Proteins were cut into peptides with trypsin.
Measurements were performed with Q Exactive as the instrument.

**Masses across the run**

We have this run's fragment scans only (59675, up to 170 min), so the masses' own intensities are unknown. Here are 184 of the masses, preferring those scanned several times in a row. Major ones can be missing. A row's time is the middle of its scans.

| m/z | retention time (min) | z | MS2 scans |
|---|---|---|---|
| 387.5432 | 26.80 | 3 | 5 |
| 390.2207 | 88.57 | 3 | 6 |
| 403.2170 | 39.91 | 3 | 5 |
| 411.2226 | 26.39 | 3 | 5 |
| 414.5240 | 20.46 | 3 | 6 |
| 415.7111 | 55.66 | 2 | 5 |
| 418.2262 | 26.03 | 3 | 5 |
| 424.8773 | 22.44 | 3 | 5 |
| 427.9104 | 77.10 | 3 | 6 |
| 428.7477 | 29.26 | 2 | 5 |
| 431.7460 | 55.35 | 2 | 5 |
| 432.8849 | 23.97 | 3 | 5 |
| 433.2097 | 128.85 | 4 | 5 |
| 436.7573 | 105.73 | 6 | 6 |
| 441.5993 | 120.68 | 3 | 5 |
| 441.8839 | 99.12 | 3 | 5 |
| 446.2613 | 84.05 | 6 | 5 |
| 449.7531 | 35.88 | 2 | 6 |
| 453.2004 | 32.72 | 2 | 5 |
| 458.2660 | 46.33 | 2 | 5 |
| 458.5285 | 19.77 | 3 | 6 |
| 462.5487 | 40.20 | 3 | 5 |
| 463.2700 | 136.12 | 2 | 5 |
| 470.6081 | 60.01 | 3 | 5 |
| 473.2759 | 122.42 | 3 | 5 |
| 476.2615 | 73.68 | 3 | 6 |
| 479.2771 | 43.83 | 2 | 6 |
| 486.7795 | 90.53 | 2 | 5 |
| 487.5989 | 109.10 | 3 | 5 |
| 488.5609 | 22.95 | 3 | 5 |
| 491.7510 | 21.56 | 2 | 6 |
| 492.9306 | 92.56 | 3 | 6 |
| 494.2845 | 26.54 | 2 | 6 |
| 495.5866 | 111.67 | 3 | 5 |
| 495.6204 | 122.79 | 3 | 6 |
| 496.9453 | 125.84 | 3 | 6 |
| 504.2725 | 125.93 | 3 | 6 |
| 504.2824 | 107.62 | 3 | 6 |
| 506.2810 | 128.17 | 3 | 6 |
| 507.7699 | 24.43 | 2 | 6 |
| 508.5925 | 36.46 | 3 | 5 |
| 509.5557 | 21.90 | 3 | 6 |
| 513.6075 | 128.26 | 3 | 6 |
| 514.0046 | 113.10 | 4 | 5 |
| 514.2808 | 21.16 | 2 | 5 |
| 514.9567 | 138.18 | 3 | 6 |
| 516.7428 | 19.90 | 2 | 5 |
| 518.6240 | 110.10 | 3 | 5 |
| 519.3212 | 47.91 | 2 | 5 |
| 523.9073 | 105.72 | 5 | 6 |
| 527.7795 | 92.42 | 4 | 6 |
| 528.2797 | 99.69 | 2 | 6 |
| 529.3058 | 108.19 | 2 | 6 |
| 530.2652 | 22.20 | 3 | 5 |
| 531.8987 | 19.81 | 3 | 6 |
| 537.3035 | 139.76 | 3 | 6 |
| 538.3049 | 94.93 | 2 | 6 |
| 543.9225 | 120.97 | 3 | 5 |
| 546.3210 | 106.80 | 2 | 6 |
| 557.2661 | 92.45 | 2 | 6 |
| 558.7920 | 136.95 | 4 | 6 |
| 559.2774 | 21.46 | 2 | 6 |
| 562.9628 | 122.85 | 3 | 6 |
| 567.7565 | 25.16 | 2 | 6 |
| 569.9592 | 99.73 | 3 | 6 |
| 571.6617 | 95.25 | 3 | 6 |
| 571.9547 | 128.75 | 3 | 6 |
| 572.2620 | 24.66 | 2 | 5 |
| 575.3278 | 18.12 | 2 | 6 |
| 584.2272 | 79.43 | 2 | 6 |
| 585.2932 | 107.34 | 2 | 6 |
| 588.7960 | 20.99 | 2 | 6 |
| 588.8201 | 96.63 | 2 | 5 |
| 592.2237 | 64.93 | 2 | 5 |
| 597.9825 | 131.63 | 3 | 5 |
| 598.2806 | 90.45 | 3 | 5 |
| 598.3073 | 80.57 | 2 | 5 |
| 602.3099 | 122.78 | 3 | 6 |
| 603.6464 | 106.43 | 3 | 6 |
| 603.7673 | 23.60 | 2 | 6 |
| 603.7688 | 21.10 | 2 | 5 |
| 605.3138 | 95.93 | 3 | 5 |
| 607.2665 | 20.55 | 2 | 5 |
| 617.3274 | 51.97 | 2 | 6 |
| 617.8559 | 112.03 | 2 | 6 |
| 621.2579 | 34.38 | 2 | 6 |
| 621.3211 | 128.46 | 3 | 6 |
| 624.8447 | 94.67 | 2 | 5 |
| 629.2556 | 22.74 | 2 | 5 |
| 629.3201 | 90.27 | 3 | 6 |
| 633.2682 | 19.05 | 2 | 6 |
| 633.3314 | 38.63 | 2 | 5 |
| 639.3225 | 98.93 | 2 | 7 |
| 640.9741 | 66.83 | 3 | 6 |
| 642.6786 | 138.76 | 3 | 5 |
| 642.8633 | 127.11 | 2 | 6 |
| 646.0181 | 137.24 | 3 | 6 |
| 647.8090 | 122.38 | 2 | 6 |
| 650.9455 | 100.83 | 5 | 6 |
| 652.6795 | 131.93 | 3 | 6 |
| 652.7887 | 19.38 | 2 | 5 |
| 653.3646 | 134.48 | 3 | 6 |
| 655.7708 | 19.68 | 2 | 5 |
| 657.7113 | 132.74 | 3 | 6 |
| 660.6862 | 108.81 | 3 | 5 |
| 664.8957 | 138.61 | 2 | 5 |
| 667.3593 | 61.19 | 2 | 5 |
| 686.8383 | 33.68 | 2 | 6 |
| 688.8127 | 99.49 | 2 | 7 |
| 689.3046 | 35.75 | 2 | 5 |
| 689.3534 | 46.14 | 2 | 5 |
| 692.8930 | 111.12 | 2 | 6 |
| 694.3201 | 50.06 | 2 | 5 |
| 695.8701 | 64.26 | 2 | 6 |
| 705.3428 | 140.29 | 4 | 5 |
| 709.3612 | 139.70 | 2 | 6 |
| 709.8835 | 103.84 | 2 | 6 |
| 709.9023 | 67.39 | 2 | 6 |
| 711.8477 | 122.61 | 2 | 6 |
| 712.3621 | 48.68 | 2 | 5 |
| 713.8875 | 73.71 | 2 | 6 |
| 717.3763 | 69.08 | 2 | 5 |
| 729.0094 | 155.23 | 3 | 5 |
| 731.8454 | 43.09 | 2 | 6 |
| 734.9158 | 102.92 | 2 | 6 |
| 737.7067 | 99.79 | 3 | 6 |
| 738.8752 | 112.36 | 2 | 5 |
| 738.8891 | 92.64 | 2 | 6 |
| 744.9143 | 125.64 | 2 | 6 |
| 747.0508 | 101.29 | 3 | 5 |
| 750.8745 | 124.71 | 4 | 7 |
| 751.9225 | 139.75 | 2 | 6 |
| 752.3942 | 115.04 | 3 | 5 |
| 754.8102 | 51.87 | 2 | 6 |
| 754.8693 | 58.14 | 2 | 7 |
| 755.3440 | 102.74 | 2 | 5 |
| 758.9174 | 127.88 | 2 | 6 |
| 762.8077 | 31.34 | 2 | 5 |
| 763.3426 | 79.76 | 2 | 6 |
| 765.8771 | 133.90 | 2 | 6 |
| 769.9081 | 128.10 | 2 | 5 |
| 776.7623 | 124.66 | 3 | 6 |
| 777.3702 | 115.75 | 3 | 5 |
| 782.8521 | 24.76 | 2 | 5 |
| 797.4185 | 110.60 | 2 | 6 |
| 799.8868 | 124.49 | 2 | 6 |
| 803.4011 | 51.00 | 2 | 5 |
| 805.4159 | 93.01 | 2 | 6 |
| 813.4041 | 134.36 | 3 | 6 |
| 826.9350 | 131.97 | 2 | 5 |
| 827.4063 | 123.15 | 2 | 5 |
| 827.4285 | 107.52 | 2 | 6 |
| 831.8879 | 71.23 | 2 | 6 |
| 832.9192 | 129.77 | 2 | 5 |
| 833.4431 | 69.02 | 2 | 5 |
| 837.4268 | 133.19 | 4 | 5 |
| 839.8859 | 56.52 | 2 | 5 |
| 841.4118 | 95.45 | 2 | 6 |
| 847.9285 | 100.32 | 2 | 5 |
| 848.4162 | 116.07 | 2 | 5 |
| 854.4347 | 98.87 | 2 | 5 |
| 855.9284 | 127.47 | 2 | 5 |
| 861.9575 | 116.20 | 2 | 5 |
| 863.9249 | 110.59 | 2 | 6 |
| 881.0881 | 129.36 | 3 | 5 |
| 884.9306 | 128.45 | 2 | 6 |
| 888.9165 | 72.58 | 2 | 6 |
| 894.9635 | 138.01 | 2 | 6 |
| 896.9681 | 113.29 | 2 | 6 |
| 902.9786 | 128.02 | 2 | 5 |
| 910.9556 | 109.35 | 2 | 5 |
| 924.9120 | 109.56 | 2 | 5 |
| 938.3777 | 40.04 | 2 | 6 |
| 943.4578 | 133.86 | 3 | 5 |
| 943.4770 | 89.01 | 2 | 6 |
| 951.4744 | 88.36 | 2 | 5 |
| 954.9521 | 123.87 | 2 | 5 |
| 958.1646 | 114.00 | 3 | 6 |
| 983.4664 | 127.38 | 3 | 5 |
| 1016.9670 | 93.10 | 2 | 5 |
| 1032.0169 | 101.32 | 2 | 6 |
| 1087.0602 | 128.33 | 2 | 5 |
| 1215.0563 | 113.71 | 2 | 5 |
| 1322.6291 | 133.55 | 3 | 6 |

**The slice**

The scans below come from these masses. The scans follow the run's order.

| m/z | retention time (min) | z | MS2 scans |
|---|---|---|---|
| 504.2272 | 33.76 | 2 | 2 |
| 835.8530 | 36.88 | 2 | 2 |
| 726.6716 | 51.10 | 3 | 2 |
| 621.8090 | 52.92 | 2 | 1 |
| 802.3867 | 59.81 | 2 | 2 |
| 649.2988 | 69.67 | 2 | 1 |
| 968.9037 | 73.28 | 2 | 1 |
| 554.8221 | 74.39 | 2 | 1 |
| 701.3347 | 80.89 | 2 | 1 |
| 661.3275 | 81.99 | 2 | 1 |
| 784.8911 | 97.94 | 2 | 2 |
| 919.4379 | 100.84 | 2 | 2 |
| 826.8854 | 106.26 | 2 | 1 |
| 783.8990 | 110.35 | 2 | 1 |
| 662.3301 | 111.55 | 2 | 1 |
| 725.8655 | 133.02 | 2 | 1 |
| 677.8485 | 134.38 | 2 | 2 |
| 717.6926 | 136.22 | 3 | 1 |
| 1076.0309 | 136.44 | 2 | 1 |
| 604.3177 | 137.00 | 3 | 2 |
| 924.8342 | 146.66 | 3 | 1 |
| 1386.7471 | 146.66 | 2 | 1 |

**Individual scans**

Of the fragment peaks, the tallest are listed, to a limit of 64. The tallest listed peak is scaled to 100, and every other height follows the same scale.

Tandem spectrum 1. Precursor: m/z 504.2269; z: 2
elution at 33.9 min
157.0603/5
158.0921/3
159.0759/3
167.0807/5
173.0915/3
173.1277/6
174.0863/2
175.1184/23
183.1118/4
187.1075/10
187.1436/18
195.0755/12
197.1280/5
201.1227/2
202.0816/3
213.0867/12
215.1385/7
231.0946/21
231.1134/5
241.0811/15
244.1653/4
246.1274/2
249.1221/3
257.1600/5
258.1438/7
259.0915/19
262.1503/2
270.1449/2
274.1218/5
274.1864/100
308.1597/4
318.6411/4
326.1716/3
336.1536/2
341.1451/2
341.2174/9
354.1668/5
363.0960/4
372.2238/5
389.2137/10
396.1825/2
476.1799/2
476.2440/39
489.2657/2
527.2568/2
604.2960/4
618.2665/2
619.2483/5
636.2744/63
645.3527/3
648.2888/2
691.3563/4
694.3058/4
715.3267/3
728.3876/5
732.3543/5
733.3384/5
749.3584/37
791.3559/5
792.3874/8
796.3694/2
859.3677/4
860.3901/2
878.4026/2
Proposed peptides:
  EELC[Carbamidomethyl]SDVR	99%
Peak annotations:
m/z 158.09: y1-NH3
m/z 175.12: y1
m/z 231.09: a2
m/z 241.08: b2-H2O
m/z 246.13: int(LC[Carbamidomethyl]-CO)
m/z 257.16: y2-NH3
m/z 259.09: b2
m/z 274.12: int(LC[Carbamidomethyl])
m/z 274.19: y2
m/z 318.64: y5²⁺
m/z 354.17: b3-H2O
m/z 363.10: int(C[Carbamidomethyl]SD)
m/z 389.21: y3
m/z 476.18: int(LC[Carbamidomethyl]SD)
m/z 476.24: y4
m/z 618.27: y5-H2O
m/z 636.27: y5
m/z 749.36: y6
m/z 860.39: y7-H2O
m/z 878.40: y7

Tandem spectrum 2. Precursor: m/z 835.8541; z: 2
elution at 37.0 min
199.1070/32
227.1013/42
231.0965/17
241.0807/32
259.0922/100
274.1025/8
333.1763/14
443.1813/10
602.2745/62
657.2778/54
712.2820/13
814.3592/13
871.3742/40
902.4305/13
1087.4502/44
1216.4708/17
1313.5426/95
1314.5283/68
Proposed peptides:
  EEVPESEGPDGPDGEK	90%
Peak annotations:
m/z 199.11: int(PE-CO)
m/z 227.10: int(PE)
m/z 231.10: a2
m/z 241.08: b2-H2O
m/z 259.09: b2
m/z 274.10: int(SEG)
m/z 333.18: y3
m/z 602.27: y6
m/z 657.28: y13²⁺
m/z 814.36: y8
m/z 871.37: y9
m/z 1087.45: y11
m/z 1313.54: y13

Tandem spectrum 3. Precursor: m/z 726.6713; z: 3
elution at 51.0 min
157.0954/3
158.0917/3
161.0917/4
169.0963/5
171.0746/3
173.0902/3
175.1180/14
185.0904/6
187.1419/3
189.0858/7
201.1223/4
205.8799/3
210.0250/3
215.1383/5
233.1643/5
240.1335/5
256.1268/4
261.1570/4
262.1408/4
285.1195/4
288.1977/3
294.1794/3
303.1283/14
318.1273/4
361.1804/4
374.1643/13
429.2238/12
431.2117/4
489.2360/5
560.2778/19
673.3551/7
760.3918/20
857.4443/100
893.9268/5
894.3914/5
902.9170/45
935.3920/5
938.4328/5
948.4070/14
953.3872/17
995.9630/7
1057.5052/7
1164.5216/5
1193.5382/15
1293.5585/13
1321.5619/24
Proposed peptides:
  TSNAPNTSASPAAEPSLAQGER with a sodium ion in place of a proton (+21.982 Da) (unlocalised)	40%
Peak annotations:
m/z 157.10: int(SP-CO)
m/z 158.09: y1-NH3
m/z 161.09: a2
m/z 169.10: int(AP)
m/z 171.07: b2-H2O
m/z 175.12: y1
m/z 185.09: int(SP)
m/z 189.09: b2
m/z 201.12: int(SL)
m/z 240.13: int(PAA)
m/z 256.13: int(ASP)
m/z 285.12: b3-H2O
m/z 303.13: b3
m/z 361.18: y3
m/z 374.16: b4
m/z 429.22: y8²⁺
m/z 489.24: y4
m/z 560.28: y5
m/z 673.36: y6
m/z 760.39: y7
m/z 857.44: y8
m/z 893.93: y18-H2O²⁺
m/z 894.39: y18-NH3²⁺
m/z 902.92: y18²⁺
m/z 938.43: y19²⁺
m/z 1293.56: a14
m/z 1321.56: b14

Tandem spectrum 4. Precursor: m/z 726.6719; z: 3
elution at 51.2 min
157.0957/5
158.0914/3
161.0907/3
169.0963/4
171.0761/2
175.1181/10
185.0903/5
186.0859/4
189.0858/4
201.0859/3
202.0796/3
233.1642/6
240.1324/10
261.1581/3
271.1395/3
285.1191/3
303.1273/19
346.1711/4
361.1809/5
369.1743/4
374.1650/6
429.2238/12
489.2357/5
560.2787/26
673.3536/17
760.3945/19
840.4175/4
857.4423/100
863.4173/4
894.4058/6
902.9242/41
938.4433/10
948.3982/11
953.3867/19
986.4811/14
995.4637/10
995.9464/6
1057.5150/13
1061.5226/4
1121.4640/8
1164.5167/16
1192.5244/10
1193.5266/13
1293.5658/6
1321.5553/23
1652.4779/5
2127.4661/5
Proposed peptides: no peptide assigned

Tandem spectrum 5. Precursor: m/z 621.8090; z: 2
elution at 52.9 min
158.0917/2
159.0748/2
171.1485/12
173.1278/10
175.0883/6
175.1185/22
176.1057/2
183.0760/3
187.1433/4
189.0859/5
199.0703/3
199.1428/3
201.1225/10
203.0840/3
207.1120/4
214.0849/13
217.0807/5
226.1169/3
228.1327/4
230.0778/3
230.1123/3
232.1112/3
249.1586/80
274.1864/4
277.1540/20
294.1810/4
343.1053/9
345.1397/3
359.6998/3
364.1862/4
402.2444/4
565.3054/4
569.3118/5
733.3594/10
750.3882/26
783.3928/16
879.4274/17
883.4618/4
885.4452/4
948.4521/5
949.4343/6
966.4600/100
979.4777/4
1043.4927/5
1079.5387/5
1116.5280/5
Proposed peptides:
  YLSEQGYQVR	99%
Peak annotations:
m/z 158.09: y1-NH3
m/z 173.13: int(LS-CO)
m/z 175.12: y1
m/z 189.09: int(SE-CO)
m/z 199.07: int(SE-H2O)
m/z 201.12: int(LS)
m/z 217.08: int(SE)
m/z 228.13: int(QV)
m/z 249.16: a2
m/z 274.19: y2
m/z 277.15: b2
m/z 345.14: int(SEQ)
m/z 364.19: b3
m/z 402.24: y3
m/z 565.31: y4
m/z 733.36: y6-NH3
m/z 750.39: y6
m/z 879.43: y7
m/z 948.45: y8-H2O
m/z 949.43: y8-NH3
m/z 966.46: y8
m/z 1079.54: y9

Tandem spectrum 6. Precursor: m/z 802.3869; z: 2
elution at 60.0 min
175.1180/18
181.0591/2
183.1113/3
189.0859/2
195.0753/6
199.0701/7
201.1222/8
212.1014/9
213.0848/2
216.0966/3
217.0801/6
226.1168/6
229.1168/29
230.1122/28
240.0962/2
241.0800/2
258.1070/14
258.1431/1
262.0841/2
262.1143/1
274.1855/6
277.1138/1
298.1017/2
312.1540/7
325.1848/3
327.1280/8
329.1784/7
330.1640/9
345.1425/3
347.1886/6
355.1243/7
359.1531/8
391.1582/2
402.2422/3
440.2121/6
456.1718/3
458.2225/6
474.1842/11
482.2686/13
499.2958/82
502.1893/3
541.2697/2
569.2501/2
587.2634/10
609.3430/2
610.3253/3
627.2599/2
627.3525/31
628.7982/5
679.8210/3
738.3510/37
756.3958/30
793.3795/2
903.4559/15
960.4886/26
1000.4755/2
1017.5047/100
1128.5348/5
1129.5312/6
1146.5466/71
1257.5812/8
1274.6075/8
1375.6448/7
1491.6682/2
Proposed peptides:
  IDTQEGGFEQPQVR	99%
Peak annotations:
m/z 175.12: y1
m/z 189.09: int(DT-CO)
m/z 199.07: int(DT-H2O)
m/z 201.12: a2
m/z 212.10: int(TQ-H2O)
m/z 217.08: int(DT)
m/z 226.12: int(QP)
m/z 229.12: b2
m/z 230.11: int(TQ)
m/z 240.10: int(QE-H2O)
m/z 258.11: int(QE)
m/z 274.19: y2
m/z 312.15: b3-H2O
m/z 325.18: int(PQV)
m/z 330.16: b3
m/z 359.15: int(TQE)
m/z 391.16: int(EGGF)
m/z 402.24: y3
m/z 440.21: b4-H2O
m/z 458.22: b4
m/z 482.27: y4-NH3
m/z 499.30: y4
m/z 569.25: b5-H2O
m/z 587.26: b5
m/z 610.33: y5-NH3
m/z 627.26: b6-NH3
m/z 627.35: y5
m/z 628.80: y11-H2O²⁺
m/z 679.82: y12-NH3²⁺
m/z 756.40: y6
m/z 793.38: p-H2O²⁺
m/z 903.46: y7
m/z 960.49: y8
m/z 1000.48: y9-NH3
m/z 1017.50: y9
m/z 1128.53: y10-H2O
m/z 1129.53: y10-H2O isotope
m/z 1146.55: y10
m/z 1257.58: y11-NH3
m/z 1274.61: y11
m/z 1375.64: y12

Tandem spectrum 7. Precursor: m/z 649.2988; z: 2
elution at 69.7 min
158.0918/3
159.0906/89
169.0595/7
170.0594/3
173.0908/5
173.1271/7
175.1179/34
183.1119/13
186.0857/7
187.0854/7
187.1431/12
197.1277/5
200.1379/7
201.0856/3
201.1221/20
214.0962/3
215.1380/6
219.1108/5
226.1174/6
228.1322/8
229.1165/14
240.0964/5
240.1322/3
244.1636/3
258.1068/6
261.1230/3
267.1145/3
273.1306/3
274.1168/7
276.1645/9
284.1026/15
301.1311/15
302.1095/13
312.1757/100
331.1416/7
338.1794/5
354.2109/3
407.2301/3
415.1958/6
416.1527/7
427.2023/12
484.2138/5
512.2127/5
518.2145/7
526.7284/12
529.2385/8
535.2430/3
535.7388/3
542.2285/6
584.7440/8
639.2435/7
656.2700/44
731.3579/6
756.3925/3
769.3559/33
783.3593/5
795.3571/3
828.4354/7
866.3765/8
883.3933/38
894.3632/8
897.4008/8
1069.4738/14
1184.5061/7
Proposed peptides:
  LDWNINDDHR	99%
Peak annotations:
m/z 158.09: y1-NH3
m/z 159.09: Imm-W
m/z 175.12: y1
m/z 200.14: int(NI-CO)
m/z 201.12: a2
m/z 228.13: int(NI)
m/z 229.12: b2
m/z 274.12: int(DW-CO)
m/z 302.11: int(DW)
m/z 312.18: y2
m/z 415.20: b3
m/z 416.15: int(DWN)
m/z 427.20: y3
m/z 512.21: b4-NH3
m/z 526.73: y8-NH3²⁺
m/z 529.24: b4
m/z 535.24: y8²⁺
m/z 542.23: y4
m/z 639.24: y5-NH3
m/z 656.27: y5
m/z 769.36: y6
m/z 866.38: y7-NH3
m/z 883.39: y7
m/z 1069.47: y8
m/z 1184.51: y9

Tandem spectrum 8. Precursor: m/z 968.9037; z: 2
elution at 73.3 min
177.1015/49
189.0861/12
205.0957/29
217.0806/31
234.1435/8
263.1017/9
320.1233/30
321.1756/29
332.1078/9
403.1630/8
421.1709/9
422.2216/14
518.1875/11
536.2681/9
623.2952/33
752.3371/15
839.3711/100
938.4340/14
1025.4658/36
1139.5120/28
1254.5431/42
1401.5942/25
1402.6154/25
Proposed peptides:
  GFDTDFDNSVSESNTSSK	99%
Peak annotations:
m/z 177.10: a2
m/z 189.09: int(TS)
m/z 205.10: b2
m/z 217.08: int(DT)
m/z 234.14: y2
m/z 263.10: int(FD)
m/z 320.12: b3
m/z 321.18: y3
m/z 332.11: int(DTD)
m/z 403.16: b4-H2O
m/z 421.17: b4
m/z 422.22: y4
m/z 518.19: b5-H2O
m/z 536.27: y5
m/z 623.30: y6
m/z 752.34: y7
m/z 839.37: y8
m/z 938.43: y9
m/z 1025.47: y10
m/z 1139.51: y11
m/z 1254.54: y12
m/z 1401.59: y13

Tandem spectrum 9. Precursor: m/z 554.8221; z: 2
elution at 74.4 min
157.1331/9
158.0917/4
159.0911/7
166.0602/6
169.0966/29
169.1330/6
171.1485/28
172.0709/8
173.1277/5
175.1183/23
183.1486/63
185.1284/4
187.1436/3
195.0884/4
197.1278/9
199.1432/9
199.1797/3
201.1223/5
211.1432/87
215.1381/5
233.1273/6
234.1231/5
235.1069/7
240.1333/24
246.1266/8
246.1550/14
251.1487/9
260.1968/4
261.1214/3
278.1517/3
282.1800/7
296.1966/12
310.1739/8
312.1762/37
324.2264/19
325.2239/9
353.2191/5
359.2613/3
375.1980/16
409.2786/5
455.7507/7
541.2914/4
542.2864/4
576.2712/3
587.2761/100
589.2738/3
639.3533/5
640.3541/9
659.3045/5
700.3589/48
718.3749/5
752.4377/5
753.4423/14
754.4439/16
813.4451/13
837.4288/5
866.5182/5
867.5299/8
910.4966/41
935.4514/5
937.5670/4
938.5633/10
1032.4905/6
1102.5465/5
Proposed peptides:
  VVPIIPDEAR	99%
Peak annotations:
m/z 158.09: y1-NH3
m/z 171.15: a2
m/z 175.12: y1
m/z 199.14: b2
m/z 246.16: y2
m/z 296.20: b3
m/z 324.23: int(PII)
m/z 375.20: y3
m/z 409.28: b4
m/z 455.75: y8²⁺
m/z 587.28: y5
m/z 700.36: y6
m/z 813.45: y7
m/z 910.50: y8

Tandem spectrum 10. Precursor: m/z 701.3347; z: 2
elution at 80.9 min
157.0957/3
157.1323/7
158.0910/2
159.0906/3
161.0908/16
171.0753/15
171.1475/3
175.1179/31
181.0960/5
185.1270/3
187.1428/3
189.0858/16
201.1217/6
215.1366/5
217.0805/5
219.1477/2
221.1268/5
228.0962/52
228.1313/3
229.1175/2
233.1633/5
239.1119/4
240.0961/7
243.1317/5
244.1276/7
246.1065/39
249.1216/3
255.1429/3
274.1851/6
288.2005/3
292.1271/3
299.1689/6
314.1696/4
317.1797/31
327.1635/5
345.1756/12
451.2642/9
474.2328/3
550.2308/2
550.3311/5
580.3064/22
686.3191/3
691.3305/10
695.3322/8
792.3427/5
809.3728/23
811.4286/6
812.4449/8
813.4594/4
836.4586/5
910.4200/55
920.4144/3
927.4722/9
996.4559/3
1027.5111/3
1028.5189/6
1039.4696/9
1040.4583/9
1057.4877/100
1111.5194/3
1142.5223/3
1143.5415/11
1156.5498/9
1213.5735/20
Proposed peptides:
  TSGVFTNDEYLR	99%
Peak annotations:
m/z 157.10: int(GV)
m/z 158.09: y1-NH3
m/z 161.09: a2
m/z 171.08: b2-H2O
m/z 175.12: y1
m/z 189.09: b2
m/z 221.13: int(FT-CO)
m/z 228.10: b3-H2O
m/z 244.13: int(SGV)
m/z 246.11: b3
m/z 249.12: int(FT)
m/z 288.20: y2
m/z 317.18: a4
m/z 327.16: b4-H2O
m/z 345.18: b4
m/z 451.26: y3
m/z 474.23: b5-H2O
m/z 580.31: y4
m/z 695.33: y5
m/z 792.34: y6-NH3
m/z 809.37: y6
m/z 910.42: y7
m/z 1039.47: y8-H2O
m/z 1040.46: y8-NH3
m/z 1057.49: y8
m/z 1156.55: y9
m/z 1213.57: y10

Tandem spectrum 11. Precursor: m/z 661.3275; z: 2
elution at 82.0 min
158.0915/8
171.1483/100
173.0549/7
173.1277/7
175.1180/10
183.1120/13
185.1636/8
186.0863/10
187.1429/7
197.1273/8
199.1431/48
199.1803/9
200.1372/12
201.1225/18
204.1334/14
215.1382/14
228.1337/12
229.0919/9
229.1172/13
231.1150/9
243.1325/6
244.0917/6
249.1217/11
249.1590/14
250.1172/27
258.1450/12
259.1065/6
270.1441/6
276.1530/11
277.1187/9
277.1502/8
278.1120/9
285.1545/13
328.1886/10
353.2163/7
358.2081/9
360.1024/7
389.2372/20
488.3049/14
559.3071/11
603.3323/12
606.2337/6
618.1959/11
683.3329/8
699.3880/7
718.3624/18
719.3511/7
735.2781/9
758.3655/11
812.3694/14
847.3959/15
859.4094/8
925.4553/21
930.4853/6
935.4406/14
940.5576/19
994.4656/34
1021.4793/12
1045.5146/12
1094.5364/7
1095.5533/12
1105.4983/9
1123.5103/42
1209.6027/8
Proposed peptides:
  VVEFEDDVIEK	99%
Peak annotations:
m/z 171.15: a2
m/z 199.14: b2
m/z 258.15: y2-H2O
m/z 276.15: y2
m/z 328.19: b3
m/z 360.10: int(EDD)
m/z 389.24: y3
m/z 488.30: y4
m/z 603.33: y5
m/z 718.36: y6
m/z 847.40: y7
m/z 994.47: y8
m/z 1105.50: y9-H2O
m/z 1123.51: y9

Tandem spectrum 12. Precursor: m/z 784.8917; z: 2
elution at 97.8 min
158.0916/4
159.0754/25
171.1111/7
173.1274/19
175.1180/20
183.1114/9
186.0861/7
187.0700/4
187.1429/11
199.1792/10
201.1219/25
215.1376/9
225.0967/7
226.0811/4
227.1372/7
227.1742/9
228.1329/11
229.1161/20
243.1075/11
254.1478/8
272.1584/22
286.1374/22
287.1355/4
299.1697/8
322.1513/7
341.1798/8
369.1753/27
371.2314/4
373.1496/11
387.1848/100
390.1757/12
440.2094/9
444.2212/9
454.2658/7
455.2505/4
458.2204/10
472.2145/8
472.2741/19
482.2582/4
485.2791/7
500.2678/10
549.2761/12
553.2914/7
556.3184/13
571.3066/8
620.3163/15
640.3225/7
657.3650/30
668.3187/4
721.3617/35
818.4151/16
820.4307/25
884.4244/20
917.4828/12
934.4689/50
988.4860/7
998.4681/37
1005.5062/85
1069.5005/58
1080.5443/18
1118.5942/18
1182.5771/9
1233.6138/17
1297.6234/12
Proposed peptides:
  TGLDIANYTANIM[Oxidation]R	99%
Peak annotations:
m/z 158.09: y1-NH3
m/z 159.08: b2
m/z 171.11: int(GL)
m/z 175.12: y1
m/z 186.09: int(AN)
m/z 201.12: int(LD-CO)
m/z 228.13: int(NI)
m/z 229.12: int(LD)
m/z 254.15: b3-H2O
m/z 272.16: b3
m/z 286.14: int(GLD)
m/z 287.14: int(TAN)
m/z 299.17: int(IAN)
m/z 322.15: y2
m/z 369.18: b4-H2O
m/z 387.18: b4
m/z 472.27: a5
m/z 482.26: b5-H2O
m/z 485.28: y4-CH4SO
m/z 500.27: b5
m/z 549.28: y4
m/z 553.29: b6-H2O
m/z 556.32: y5-CH4SO
m/z 571.31: b6
m/z 620.32: y5
m/z 657.37: y6-CH4SO
m/z 668.32: b7-NH3
m/z 721.36: y6
m/z 820.43: y7-CH4SO
m/z 884.42: y7
m/z 934.47: y8-CH4SO
m/z 998.47: y8
m/z 1005.51: y9-CH4SO
m/z 1069.50: y9
m/z 1118.59: y10-CH4SO
m/z 1182.58: y10
m/z 1233.61: y11-CH4SO
m/z 1297.62: y11

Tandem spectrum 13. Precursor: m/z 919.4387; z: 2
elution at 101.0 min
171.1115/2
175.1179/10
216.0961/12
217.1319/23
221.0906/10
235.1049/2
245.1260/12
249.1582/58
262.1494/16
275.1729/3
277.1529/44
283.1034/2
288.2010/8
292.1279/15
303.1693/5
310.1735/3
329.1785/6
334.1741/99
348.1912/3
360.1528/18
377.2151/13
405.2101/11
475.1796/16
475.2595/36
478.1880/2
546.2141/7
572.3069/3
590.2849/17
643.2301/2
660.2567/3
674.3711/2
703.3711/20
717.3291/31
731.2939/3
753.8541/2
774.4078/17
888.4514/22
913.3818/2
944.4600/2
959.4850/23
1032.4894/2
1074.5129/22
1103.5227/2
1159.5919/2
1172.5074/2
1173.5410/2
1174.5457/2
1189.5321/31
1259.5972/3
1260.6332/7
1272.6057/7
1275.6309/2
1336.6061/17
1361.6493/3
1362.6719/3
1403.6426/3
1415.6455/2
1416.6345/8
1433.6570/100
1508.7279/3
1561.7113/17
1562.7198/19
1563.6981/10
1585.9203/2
Proposed peptides:
  IYGAPFDDANALDNVSR	99%
Peak annotations:
m/z 175.12: y1
m/z 221.09: int(YG)
m/z 245.13: y2-NH3
m/z 249.16: a2
m/z 262.15: y2
m/z 277.15: b2
m/z 292.13: int(YGA)
m/z 334.17: b3
m/z 360.15: int(PFD)
m/z 377.22: a4
m/z 405.21: b4
m/z 475.18: int(PFDD)
m/z 475.26: y4
m/z 546.21: int(PFDDA)
m/z 590.28: y5
m/z 660.26: int(PFDDAN)
m/z 703.37: y6
m/z 717.33: y13²⁺
m/z 774.41: y7
m/z 888.45: y8
m/z 959.49: y9
m/z 1074.51: y10
m/z 1172.51: y11-NH3
m/z 1189.53: y11
m/z 1336.61: y12
m/z 1415.65: y13-H2O
m/z 1416.63: y13-NH3
m/z 1433.66: y13
m/z 1561.71: y15
m/z 1562.72: y15 isotope

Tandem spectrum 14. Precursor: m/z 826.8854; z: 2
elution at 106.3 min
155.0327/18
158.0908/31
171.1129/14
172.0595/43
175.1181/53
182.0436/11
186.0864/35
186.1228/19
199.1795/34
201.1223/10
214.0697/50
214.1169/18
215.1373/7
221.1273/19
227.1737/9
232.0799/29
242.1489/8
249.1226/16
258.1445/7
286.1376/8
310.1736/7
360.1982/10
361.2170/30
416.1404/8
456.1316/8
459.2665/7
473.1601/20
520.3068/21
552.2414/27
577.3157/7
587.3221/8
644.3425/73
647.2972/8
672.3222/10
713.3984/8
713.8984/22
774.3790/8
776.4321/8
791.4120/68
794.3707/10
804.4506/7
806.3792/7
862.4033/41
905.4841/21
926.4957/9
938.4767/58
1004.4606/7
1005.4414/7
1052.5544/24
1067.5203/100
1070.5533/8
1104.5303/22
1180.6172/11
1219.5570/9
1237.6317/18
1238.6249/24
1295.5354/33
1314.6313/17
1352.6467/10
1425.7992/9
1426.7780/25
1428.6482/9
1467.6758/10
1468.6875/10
Proposed peptides:
  NADDGIEFFGGAVNAR	99%
Peak annotations:
m/z 158.09: a2
m/z 171.11: int(GI)
m/z 175.12: y1
m/z 186.09: b2
m/z 186.12: int(VN-CO)
m/z 214.12: int(VN)
m/z 286.14: int(DGI)
m/z 360.20: y3
m/z 416.14: b4
m/z 456.13: b5-NH3
m/z 459.27: y4
m/z 473.16: b5
m/z 587.32: y6
m/z 644.34: y7
m/z 774.38: y8-NH3
m/z 791.41: y8
m/z 938.48: y9
m/z 1067.52: y10
m/z 1180.62: y11
m/z 1237.63: y12
m/z 1238.62: y12 isotope
m/z 1352.65: y13
m/z 1467.68: y14
m/z 1468.69: y14 isotope

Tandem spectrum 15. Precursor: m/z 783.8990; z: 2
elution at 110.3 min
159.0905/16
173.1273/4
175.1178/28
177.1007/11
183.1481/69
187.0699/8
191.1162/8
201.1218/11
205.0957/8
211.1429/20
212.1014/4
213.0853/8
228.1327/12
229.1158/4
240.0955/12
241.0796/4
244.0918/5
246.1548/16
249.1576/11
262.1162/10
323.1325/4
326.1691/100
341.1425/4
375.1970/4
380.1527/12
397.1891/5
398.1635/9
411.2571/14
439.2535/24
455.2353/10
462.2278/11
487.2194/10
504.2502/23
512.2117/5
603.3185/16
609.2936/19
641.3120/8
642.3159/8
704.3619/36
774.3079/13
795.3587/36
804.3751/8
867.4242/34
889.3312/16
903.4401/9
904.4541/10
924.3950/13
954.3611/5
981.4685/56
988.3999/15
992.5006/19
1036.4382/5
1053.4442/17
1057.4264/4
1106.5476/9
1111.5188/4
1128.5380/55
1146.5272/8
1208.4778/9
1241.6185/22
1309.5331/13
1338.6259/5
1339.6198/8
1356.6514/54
Proposed peptides:
  PIDLFNYTVSQNR	99%
Peak annotations:
m/z 173.13: int(TV-CO)
m/z 175.12: y1
m/z 183.15: a2
m/z 201.12: int(TV)
m/z 211.14: b2
m/z 229.12: int(ID)
m/z 262.12: int(FN)
m/z 326.17: b3
m/z 411.26: a4
m/z 439.25: b4
m/z 487.22: y4-NH3
m/z 504.25: y4
m/z 603.32: y5
m/z 704.36: y6
m/z 867.42: y7
m/z 981.47: y8
m/z 1111.52: y9-NH3
m/z 1128.54: y9
m/z 1241.62: y10
m/z 1338.63: y11-H2O
m/z 1339.62: y11-NH3
m/z 1356.65: y11

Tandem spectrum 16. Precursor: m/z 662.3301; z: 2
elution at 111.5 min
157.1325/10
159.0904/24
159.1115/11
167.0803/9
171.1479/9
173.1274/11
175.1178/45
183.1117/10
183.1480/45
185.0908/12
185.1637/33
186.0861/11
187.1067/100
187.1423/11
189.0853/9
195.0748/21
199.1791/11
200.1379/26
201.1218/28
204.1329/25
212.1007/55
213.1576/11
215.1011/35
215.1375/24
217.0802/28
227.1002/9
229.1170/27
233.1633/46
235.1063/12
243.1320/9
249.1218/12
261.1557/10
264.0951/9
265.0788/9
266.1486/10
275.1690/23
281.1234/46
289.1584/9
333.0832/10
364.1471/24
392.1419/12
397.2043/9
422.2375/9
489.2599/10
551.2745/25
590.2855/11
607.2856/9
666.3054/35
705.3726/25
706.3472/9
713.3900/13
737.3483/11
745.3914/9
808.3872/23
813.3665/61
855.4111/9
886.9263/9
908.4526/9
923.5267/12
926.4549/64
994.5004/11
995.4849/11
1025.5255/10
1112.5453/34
Proposed peptides:
  NPSVLFDEFAGK	99%
Peak annotations:
m/z 187.11: y2-NH3
m/z 195.07: b2-NH3
m/z 204.13: y2
m/z 212.10: b2
m/z 275.17: y3
m/z 281.12: b3-H2O
m/z 392.14: int(FDE)
m/z 422.24: y4
m/z 551.27: y5
m/z 666.31: y6
m/z 813.37: y7
m/z 908.45: y8-H2O
m/z 926.45: y8
m/z 1025.53: y9
m/z 1112.55: y10

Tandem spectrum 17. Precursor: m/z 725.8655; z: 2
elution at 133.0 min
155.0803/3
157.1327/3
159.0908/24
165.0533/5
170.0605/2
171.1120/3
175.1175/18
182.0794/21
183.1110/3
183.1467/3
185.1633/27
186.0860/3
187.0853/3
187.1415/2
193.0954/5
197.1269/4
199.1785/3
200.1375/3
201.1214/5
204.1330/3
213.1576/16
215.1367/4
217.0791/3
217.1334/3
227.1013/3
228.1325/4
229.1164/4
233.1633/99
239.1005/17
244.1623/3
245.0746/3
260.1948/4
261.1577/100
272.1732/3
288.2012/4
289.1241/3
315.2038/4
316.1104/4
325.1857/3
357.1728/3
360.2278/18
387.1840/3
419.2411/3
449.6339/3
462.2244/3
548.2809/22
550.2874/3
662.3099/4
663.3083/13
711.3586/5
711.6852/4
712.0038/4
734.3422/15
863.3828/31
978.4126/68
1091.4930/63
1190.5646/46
Proposed peptides:
  FLVLDEADEMLR	99%
Peak annotations:
m/z 175.12: y1
m/z 185.16: int(LV-CO)
m/z 201.12: int(LD-CO)
m/z 213.16: int(LV)
m/z 217.08: int(DE-CO)
m/z 229.12: int(LD)
m/z 233.16: a2
m/z 245.07: int(DE)
m/z 261.16: b2
m/z 288.20: y2
m/z 316.11: int(DEA)
m/z 360.23: b3
m/z 419.24: y3
m/z 548.28: y4
m/z 663.31: y5
m/z 734.34: y6
m/z 863.38: y7
m/z 978.41: y8
m/z 1091.49: y9
m/z 1190.56: y10

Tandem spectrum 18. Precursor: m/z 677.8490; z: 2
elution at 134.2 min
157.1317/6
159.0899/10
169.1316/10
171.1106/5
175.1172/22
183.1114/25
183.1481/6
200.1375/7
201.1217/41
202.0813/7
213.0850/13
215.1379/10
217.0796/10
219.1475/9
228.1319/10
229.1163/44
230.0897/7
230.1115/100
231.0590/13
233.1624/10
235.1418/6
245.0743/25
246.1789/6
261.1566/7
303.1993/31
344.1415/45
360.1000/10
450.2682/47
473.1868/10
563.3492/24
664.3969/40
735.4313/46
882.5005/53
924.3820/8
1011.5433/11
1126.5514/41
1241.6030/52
Proposed peptides:
  IDDEFATLFGVK	99%
Peak annotations:
m/z 201.12: a2
m/z 215.14: int(TL)
m/z 217.08: int(DE-CO)
m/z 229.12: b2
m/z 231.06: int(DD)
m/z 233.16: int(LF-CO)
m/z 245.07: int(DE)
m/z 246.18: y2
m/z 261.16: int(LF)
m/z 303.20: y3
m/z 344.14: b3
m/z 360.10: int(DDE)
m/z 450.27: y4
m/z 473.19: b4
m/z 563.35: y5
m/z 664.40: y6
m/z 735.43: y7
m/z 882.50: y8
m/z 1011.54: y9
m/z 1241.60: y11

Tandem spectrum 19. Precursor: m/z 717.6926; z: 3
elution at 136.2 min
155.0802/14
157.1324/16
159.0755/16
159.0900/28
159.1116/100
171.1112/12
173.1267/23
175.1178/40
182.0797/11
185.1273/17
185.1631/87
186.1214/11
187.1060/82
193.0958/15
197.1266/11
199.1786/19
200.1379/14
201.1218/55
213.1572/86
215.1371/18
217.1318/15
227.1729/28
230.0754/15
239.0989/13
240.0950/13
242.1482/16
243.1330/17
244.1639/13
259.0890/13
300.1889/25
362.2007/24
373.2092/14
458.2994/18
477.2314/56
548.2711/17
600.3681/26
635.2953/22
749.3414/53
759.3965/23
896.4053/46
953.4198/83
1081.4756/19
Proposed peptides:
  SVLASLEEIQQGFNSADSGAK	99%
Peak annotations:
m/z 157.13: int(LA-CO)
m/z 159.08: int(AS)
m/z 159.11: a2
m/z 185.13: int(LA)
m/z 185.16: int(VL-CO)
m/z 187.11: b2
m/z 200.14: y2-H2O
m/z 201.12: y2-NH3
m/z 213.16: int(VL)
m/z 215.14: int(LE-CO)
m/z 242.15: int(IQ)
m/z 243.13: int(LE)
m/z 259.09: int(EE)
m/z 300.19: b3
m/z 362.20: y4
m/z 477.23: y5
m/z 548.27: y6
m/z 635.30: y7
m/z 749.34: y8
m/z 896.41: y9
m/z 953.42: y10
m/z 1081.48: y11

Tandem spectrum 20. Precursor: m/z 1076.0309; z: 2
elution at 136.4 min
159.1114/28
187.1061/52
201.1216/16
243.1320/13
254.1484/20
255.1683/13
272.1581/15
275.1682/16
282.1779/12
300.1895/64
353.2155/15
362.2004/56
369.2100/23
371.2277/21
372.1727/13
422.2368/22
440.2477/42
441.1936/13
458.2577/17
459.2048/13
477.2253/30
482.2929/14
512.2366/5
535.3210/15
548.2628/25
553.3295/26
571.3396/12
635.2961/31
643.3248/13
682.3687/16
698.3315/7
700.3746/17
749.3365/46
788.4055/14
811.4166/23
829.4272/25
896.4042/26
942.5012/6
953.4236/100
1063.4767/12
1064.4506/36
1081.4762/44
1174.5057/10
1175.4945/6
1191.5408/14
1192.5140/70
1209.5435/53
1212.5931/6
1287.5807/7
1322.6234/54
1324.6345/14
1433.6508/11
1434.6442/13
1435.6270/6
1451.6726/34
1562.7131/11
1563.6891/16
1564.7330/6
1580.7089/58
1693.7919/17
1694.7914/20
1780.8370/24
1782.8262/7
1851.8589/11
Same neutral mass as scan 19, at another charge and at about the same time. Shared peaks include scan 19's y4, y5, y6, y7, y8, y9, y10 and y11.
Proposed peptides:
  SVLASLEEIQQGFNSADSGAK	99%
Peak annotations:
m/z 159.11: a2
m/z 187.11: b2
m/z 201.12: y2-NH3
m/z 243.13: int(LE)
m/z 254.15: int(LAS-H2O)
m/z 272.16: int(LAS)
m/z 275.17: y3
m/z 282.18: b3-H2O
m/z 300.19: b3
m/z 353.22: b4-H2O
m/z 362.20: y4
m/z 371.23: b4
m/z 372.17: int(LEE)
m/z 440.25: b5-H2O
m/z 458.26: b5
m/z 459.20: int(SLEE)
m/z 477.23: y5
m/z 548.26: y6
m/z 553.33: b6-H2O
m/z 571.34: b6
m/z 635.30: y7
m/z 682.37: b7-H2O
m/z 700.37: b7
m/z 749.34: y8
m/z 811.42: b8-H2O
m/z 829.43: b8
m/z 896.40: y9
m/z 942.50: b9
m/z 953.42: y10
m/z 1063.48: y11-H2O
m/z 1064.45: y11-NH3
m/z 1081.48: y11
m/z 1191.54: y12-H2O
m/z 1192.51: y12-NH3
m/z 1209.54: y12
m/z 1322.62: y13
m/z 1433.65: y14-H2O
m/z 1434.64: y14-NH3
m/z 1451.67: y14
m/z 1562.71: y15-H2O
m/z 1563.69: y15-NH3
m/z 1580.71: y15
m/z 1693.79: y16
m/z 1694.79: y16 isotope
m/z 1780.84: y17
m/z 1851.86: y18

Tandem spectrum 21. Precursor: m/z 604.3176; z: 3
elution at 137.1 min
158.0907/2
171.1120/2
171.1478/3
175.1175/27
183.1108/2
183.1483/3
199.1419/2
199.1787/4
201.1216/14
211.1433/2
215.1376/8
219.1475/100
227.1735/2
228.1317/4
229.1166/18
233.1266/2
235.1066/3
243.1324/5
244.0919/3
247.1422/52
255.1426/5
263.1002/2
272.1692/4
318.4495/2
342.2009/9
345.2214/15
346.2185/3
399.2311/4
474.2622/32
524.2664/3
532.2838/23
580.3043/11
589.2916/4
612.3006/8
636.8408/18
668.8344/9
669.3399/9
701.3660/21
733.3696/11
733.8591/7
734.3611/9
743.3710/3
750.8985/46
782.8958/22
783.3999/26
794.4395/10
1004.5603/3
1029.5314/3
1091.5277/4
Proposed peptides:
  FVVELIAPIAM[Oxidation]DEGLR + a sodium ion in place of a proton (+21.982 Da) (site open)	90%
Peak annotations:
m/z 158.09: y1-NH3
m/z 171.11: int(GL)
m/z 171.15: int(VV-CO)
m/z 175.12: y1
m/z 183.15: int(PI-CO)
m/z 199.14: int(VV)
m/z 199.18: int(LI-CO)
m/z 211.14: int(PI)
m/z 219.15: a2
m/z 227.17: int(LI)
m/z 247.14: b2
m/z 345.22: y3
m/z 474.26: y4
m/z 589.29: y5
m/z 701.37: y13-CH4SO²⁺
m/z 733.37: y13²⁺
m/z 750.90: y14-CH4SO²⁺
m/z 782.90: y14²⁺
m/z 783.40: y14²⁺ isotope
m/z 794.44: b7
m/z 1004.56: b9

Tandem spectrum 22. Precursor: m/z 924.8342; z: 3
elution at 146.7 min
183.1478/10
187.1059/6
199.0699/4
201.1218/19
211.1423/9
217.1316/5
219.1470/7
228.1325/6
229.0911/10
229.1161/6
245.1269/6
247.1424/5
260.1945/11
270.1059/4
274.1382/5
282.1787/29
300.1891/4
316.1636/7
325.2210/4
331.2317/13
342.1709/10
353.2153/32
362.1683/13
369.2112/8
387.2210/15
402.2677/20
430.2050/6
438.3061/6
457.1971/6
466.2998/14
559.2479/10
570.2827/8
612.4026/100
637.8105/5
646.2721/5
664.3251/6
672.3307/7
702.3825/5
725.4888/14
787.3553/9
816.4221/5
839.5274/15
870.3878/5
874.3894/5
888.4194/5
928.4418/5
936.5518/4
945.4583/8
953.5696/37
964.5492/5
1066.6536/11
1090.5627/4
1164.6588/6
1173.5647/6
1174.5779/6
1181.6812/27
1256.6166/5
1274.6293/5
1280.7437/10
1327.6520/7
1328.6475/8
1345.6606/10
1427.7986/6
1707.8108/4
Proposed peptides:
  ISVSPFANEIDTAFVDINNIPIAAIK	99%
Peak annotations:
m/z 183.15: int(IP-CO)
m/z 187.11: int(SV)
m/z 201.12: b2
m/z 211.14: int(IP)
m/z 217.13: int(PF-CO)
m/z 219.15: int(FV-CO)
m/z 228.13: int(IN)
m/z 229.09: int(NN)
m/z 229.12: int(ID)
m/z 245.13: int(PF)
m/z 247.14: int(FV)
m/z 260.19: y2
m/z 274.14: int(SVS)
m/z 282.18: b3-H2O
m/z 300.19: b3
m/z 316.16: int(PFA)
m/z 331.23: y3
m/z 353.22: int(PIAA)
m/z 362.17: int(FVD)
m/z 369.21: b4-H2O
m/z 387.22: b4
m/z 402.27: y4
m/z 430.21: int(PFAN)
m/z 457.20: int(DINN)
m/z 466.30: int(PIAAI)
m/z 559.25: int(PFANE)
m/z 612.40: y6
m/z 672.33: int(PFANEI)
m/z 702.38: b7
m/z 725.49: y7
m/z 816.42: b8
m/z 839.53: y8
m/z 928.44: b9-NH3
m/z 936.55: y9-NH3
m/z 945.46: b9
m/z 953.57: y9
m/z 1066.65: y10
m/z 1164.66: y11-NH3
m/z 1173.56: b11
m/z 1174.58: b11 isotope
m/z 1181.68: y11
m/z 1256.62: b12-H2O
m/z 1280.74: y12
m/z 1327.65: b13-H2O
m/z 1328.65: b13-H2O isotope
m/z 1345.66: b13

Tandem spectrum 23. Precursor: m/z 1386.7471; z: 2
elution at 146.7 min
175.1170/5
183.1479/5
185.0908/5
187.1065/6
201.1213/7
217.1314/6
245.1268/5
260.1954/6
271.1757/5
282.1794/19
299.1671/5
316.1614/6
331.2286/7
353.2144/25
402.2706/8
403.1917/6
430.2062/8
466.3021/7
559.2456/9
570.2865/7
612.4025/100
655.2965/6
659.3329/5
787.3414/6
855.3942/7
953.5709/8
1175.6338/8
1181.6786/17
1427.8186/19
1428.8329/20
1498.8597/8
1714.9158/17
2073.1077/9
Same neutral mass as scan 22, in a different charge state and at about the same time. Shared peaks include that scan's b2, y2, y3, y4, y6, y9 and y11.
Proposed peptides:
  ISVSPFANEIDTAFVDINNIPIAAIK	90%
Peak annotations:
m/z 185.09: int(SP)
m/z 187.11: int(SV)
m/z 201.12: b2
m/z 217.13: int(PF-CO)
m/z 245.13: int(PF)
m/z 260.20: y2
m/z 282.18: b3-H2O
m/z 316.16: int(PFA)
m/z 331.23: y3
m/z 353.21: int(PIAA)
m/z 402.27: y4
m/z 403.19: int(SPFA)
m/z 430.21: int(PFAN)
m/z 466.30: int(PIAAI)
m/z 559.25: int(PFANE)
m/z 612.40: y6
m/z 953.57: y9
m/z 1181.68: y11
m/z 1427.82: y13
m/z 1428.83: y13 isotope
m/z 1498.86: y14
m/z 1714.92: y16

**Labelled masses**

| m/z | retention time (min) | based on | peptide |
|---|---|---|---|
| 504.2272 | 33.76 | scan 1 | EELC[Carbamidomethyl]SDVR |
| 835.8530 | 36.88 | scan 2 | EEVPESEGPDGPDGEK |
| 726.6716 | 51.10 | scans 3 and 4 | TSNAPNTSASPAAEPSLAQGER plus a sodium ion in place of a proton (+21.982 Da), site not determined (only a guess) |
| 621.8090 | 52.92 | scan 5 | YLSEQGYQVR |
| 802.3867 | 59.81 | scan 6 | IDTQEGGFEQPQVR |
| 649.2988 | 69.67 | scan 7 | LDWNINDDHR |
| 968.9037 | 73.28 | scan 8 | GFDTDFDNSVSESNTSSK |
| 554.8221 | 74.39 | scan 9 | VVPIIPDEAR |
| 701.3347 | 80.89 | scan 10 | TSGVFTNDEYLR |
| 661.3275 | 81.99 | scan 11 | VVEFEDDVIEK |
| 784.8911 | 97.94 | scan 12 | TGLDIANYTANIM[Oxidation]R |
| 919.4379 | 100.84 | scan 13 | IYGAPFDDANALDNVSR |
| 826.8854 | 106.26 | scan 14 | NADDGIEFFGGAVNAR |
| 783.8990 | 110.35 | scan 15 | PIDLFNYTVSQNR |
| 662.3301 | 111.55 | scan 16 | NPSVLFDEFAGK |
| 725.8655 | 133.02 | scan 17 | FLVLDEADEMLR |
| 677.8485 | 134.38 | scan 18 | IDDEFATLFGVK |
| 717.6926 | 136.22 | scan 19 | SVLASLEEIQQGFNSADSGAK |
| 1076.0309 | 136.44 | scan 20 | SVLASLEEIQQGFNSADSGAK |
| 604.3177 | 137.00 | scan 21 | FVVELIAPIAM[Oxidation]DEGLR, carrying a sodium ion in place of a proton (+21.982 Da) at an undetermined site |
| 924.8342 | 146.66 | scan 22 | ISVSPFANEIDTAFVDINNIPIAAIK |
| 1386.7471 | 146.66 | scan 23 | ISVSPFANEIDTAFVDINNIPIAAIK |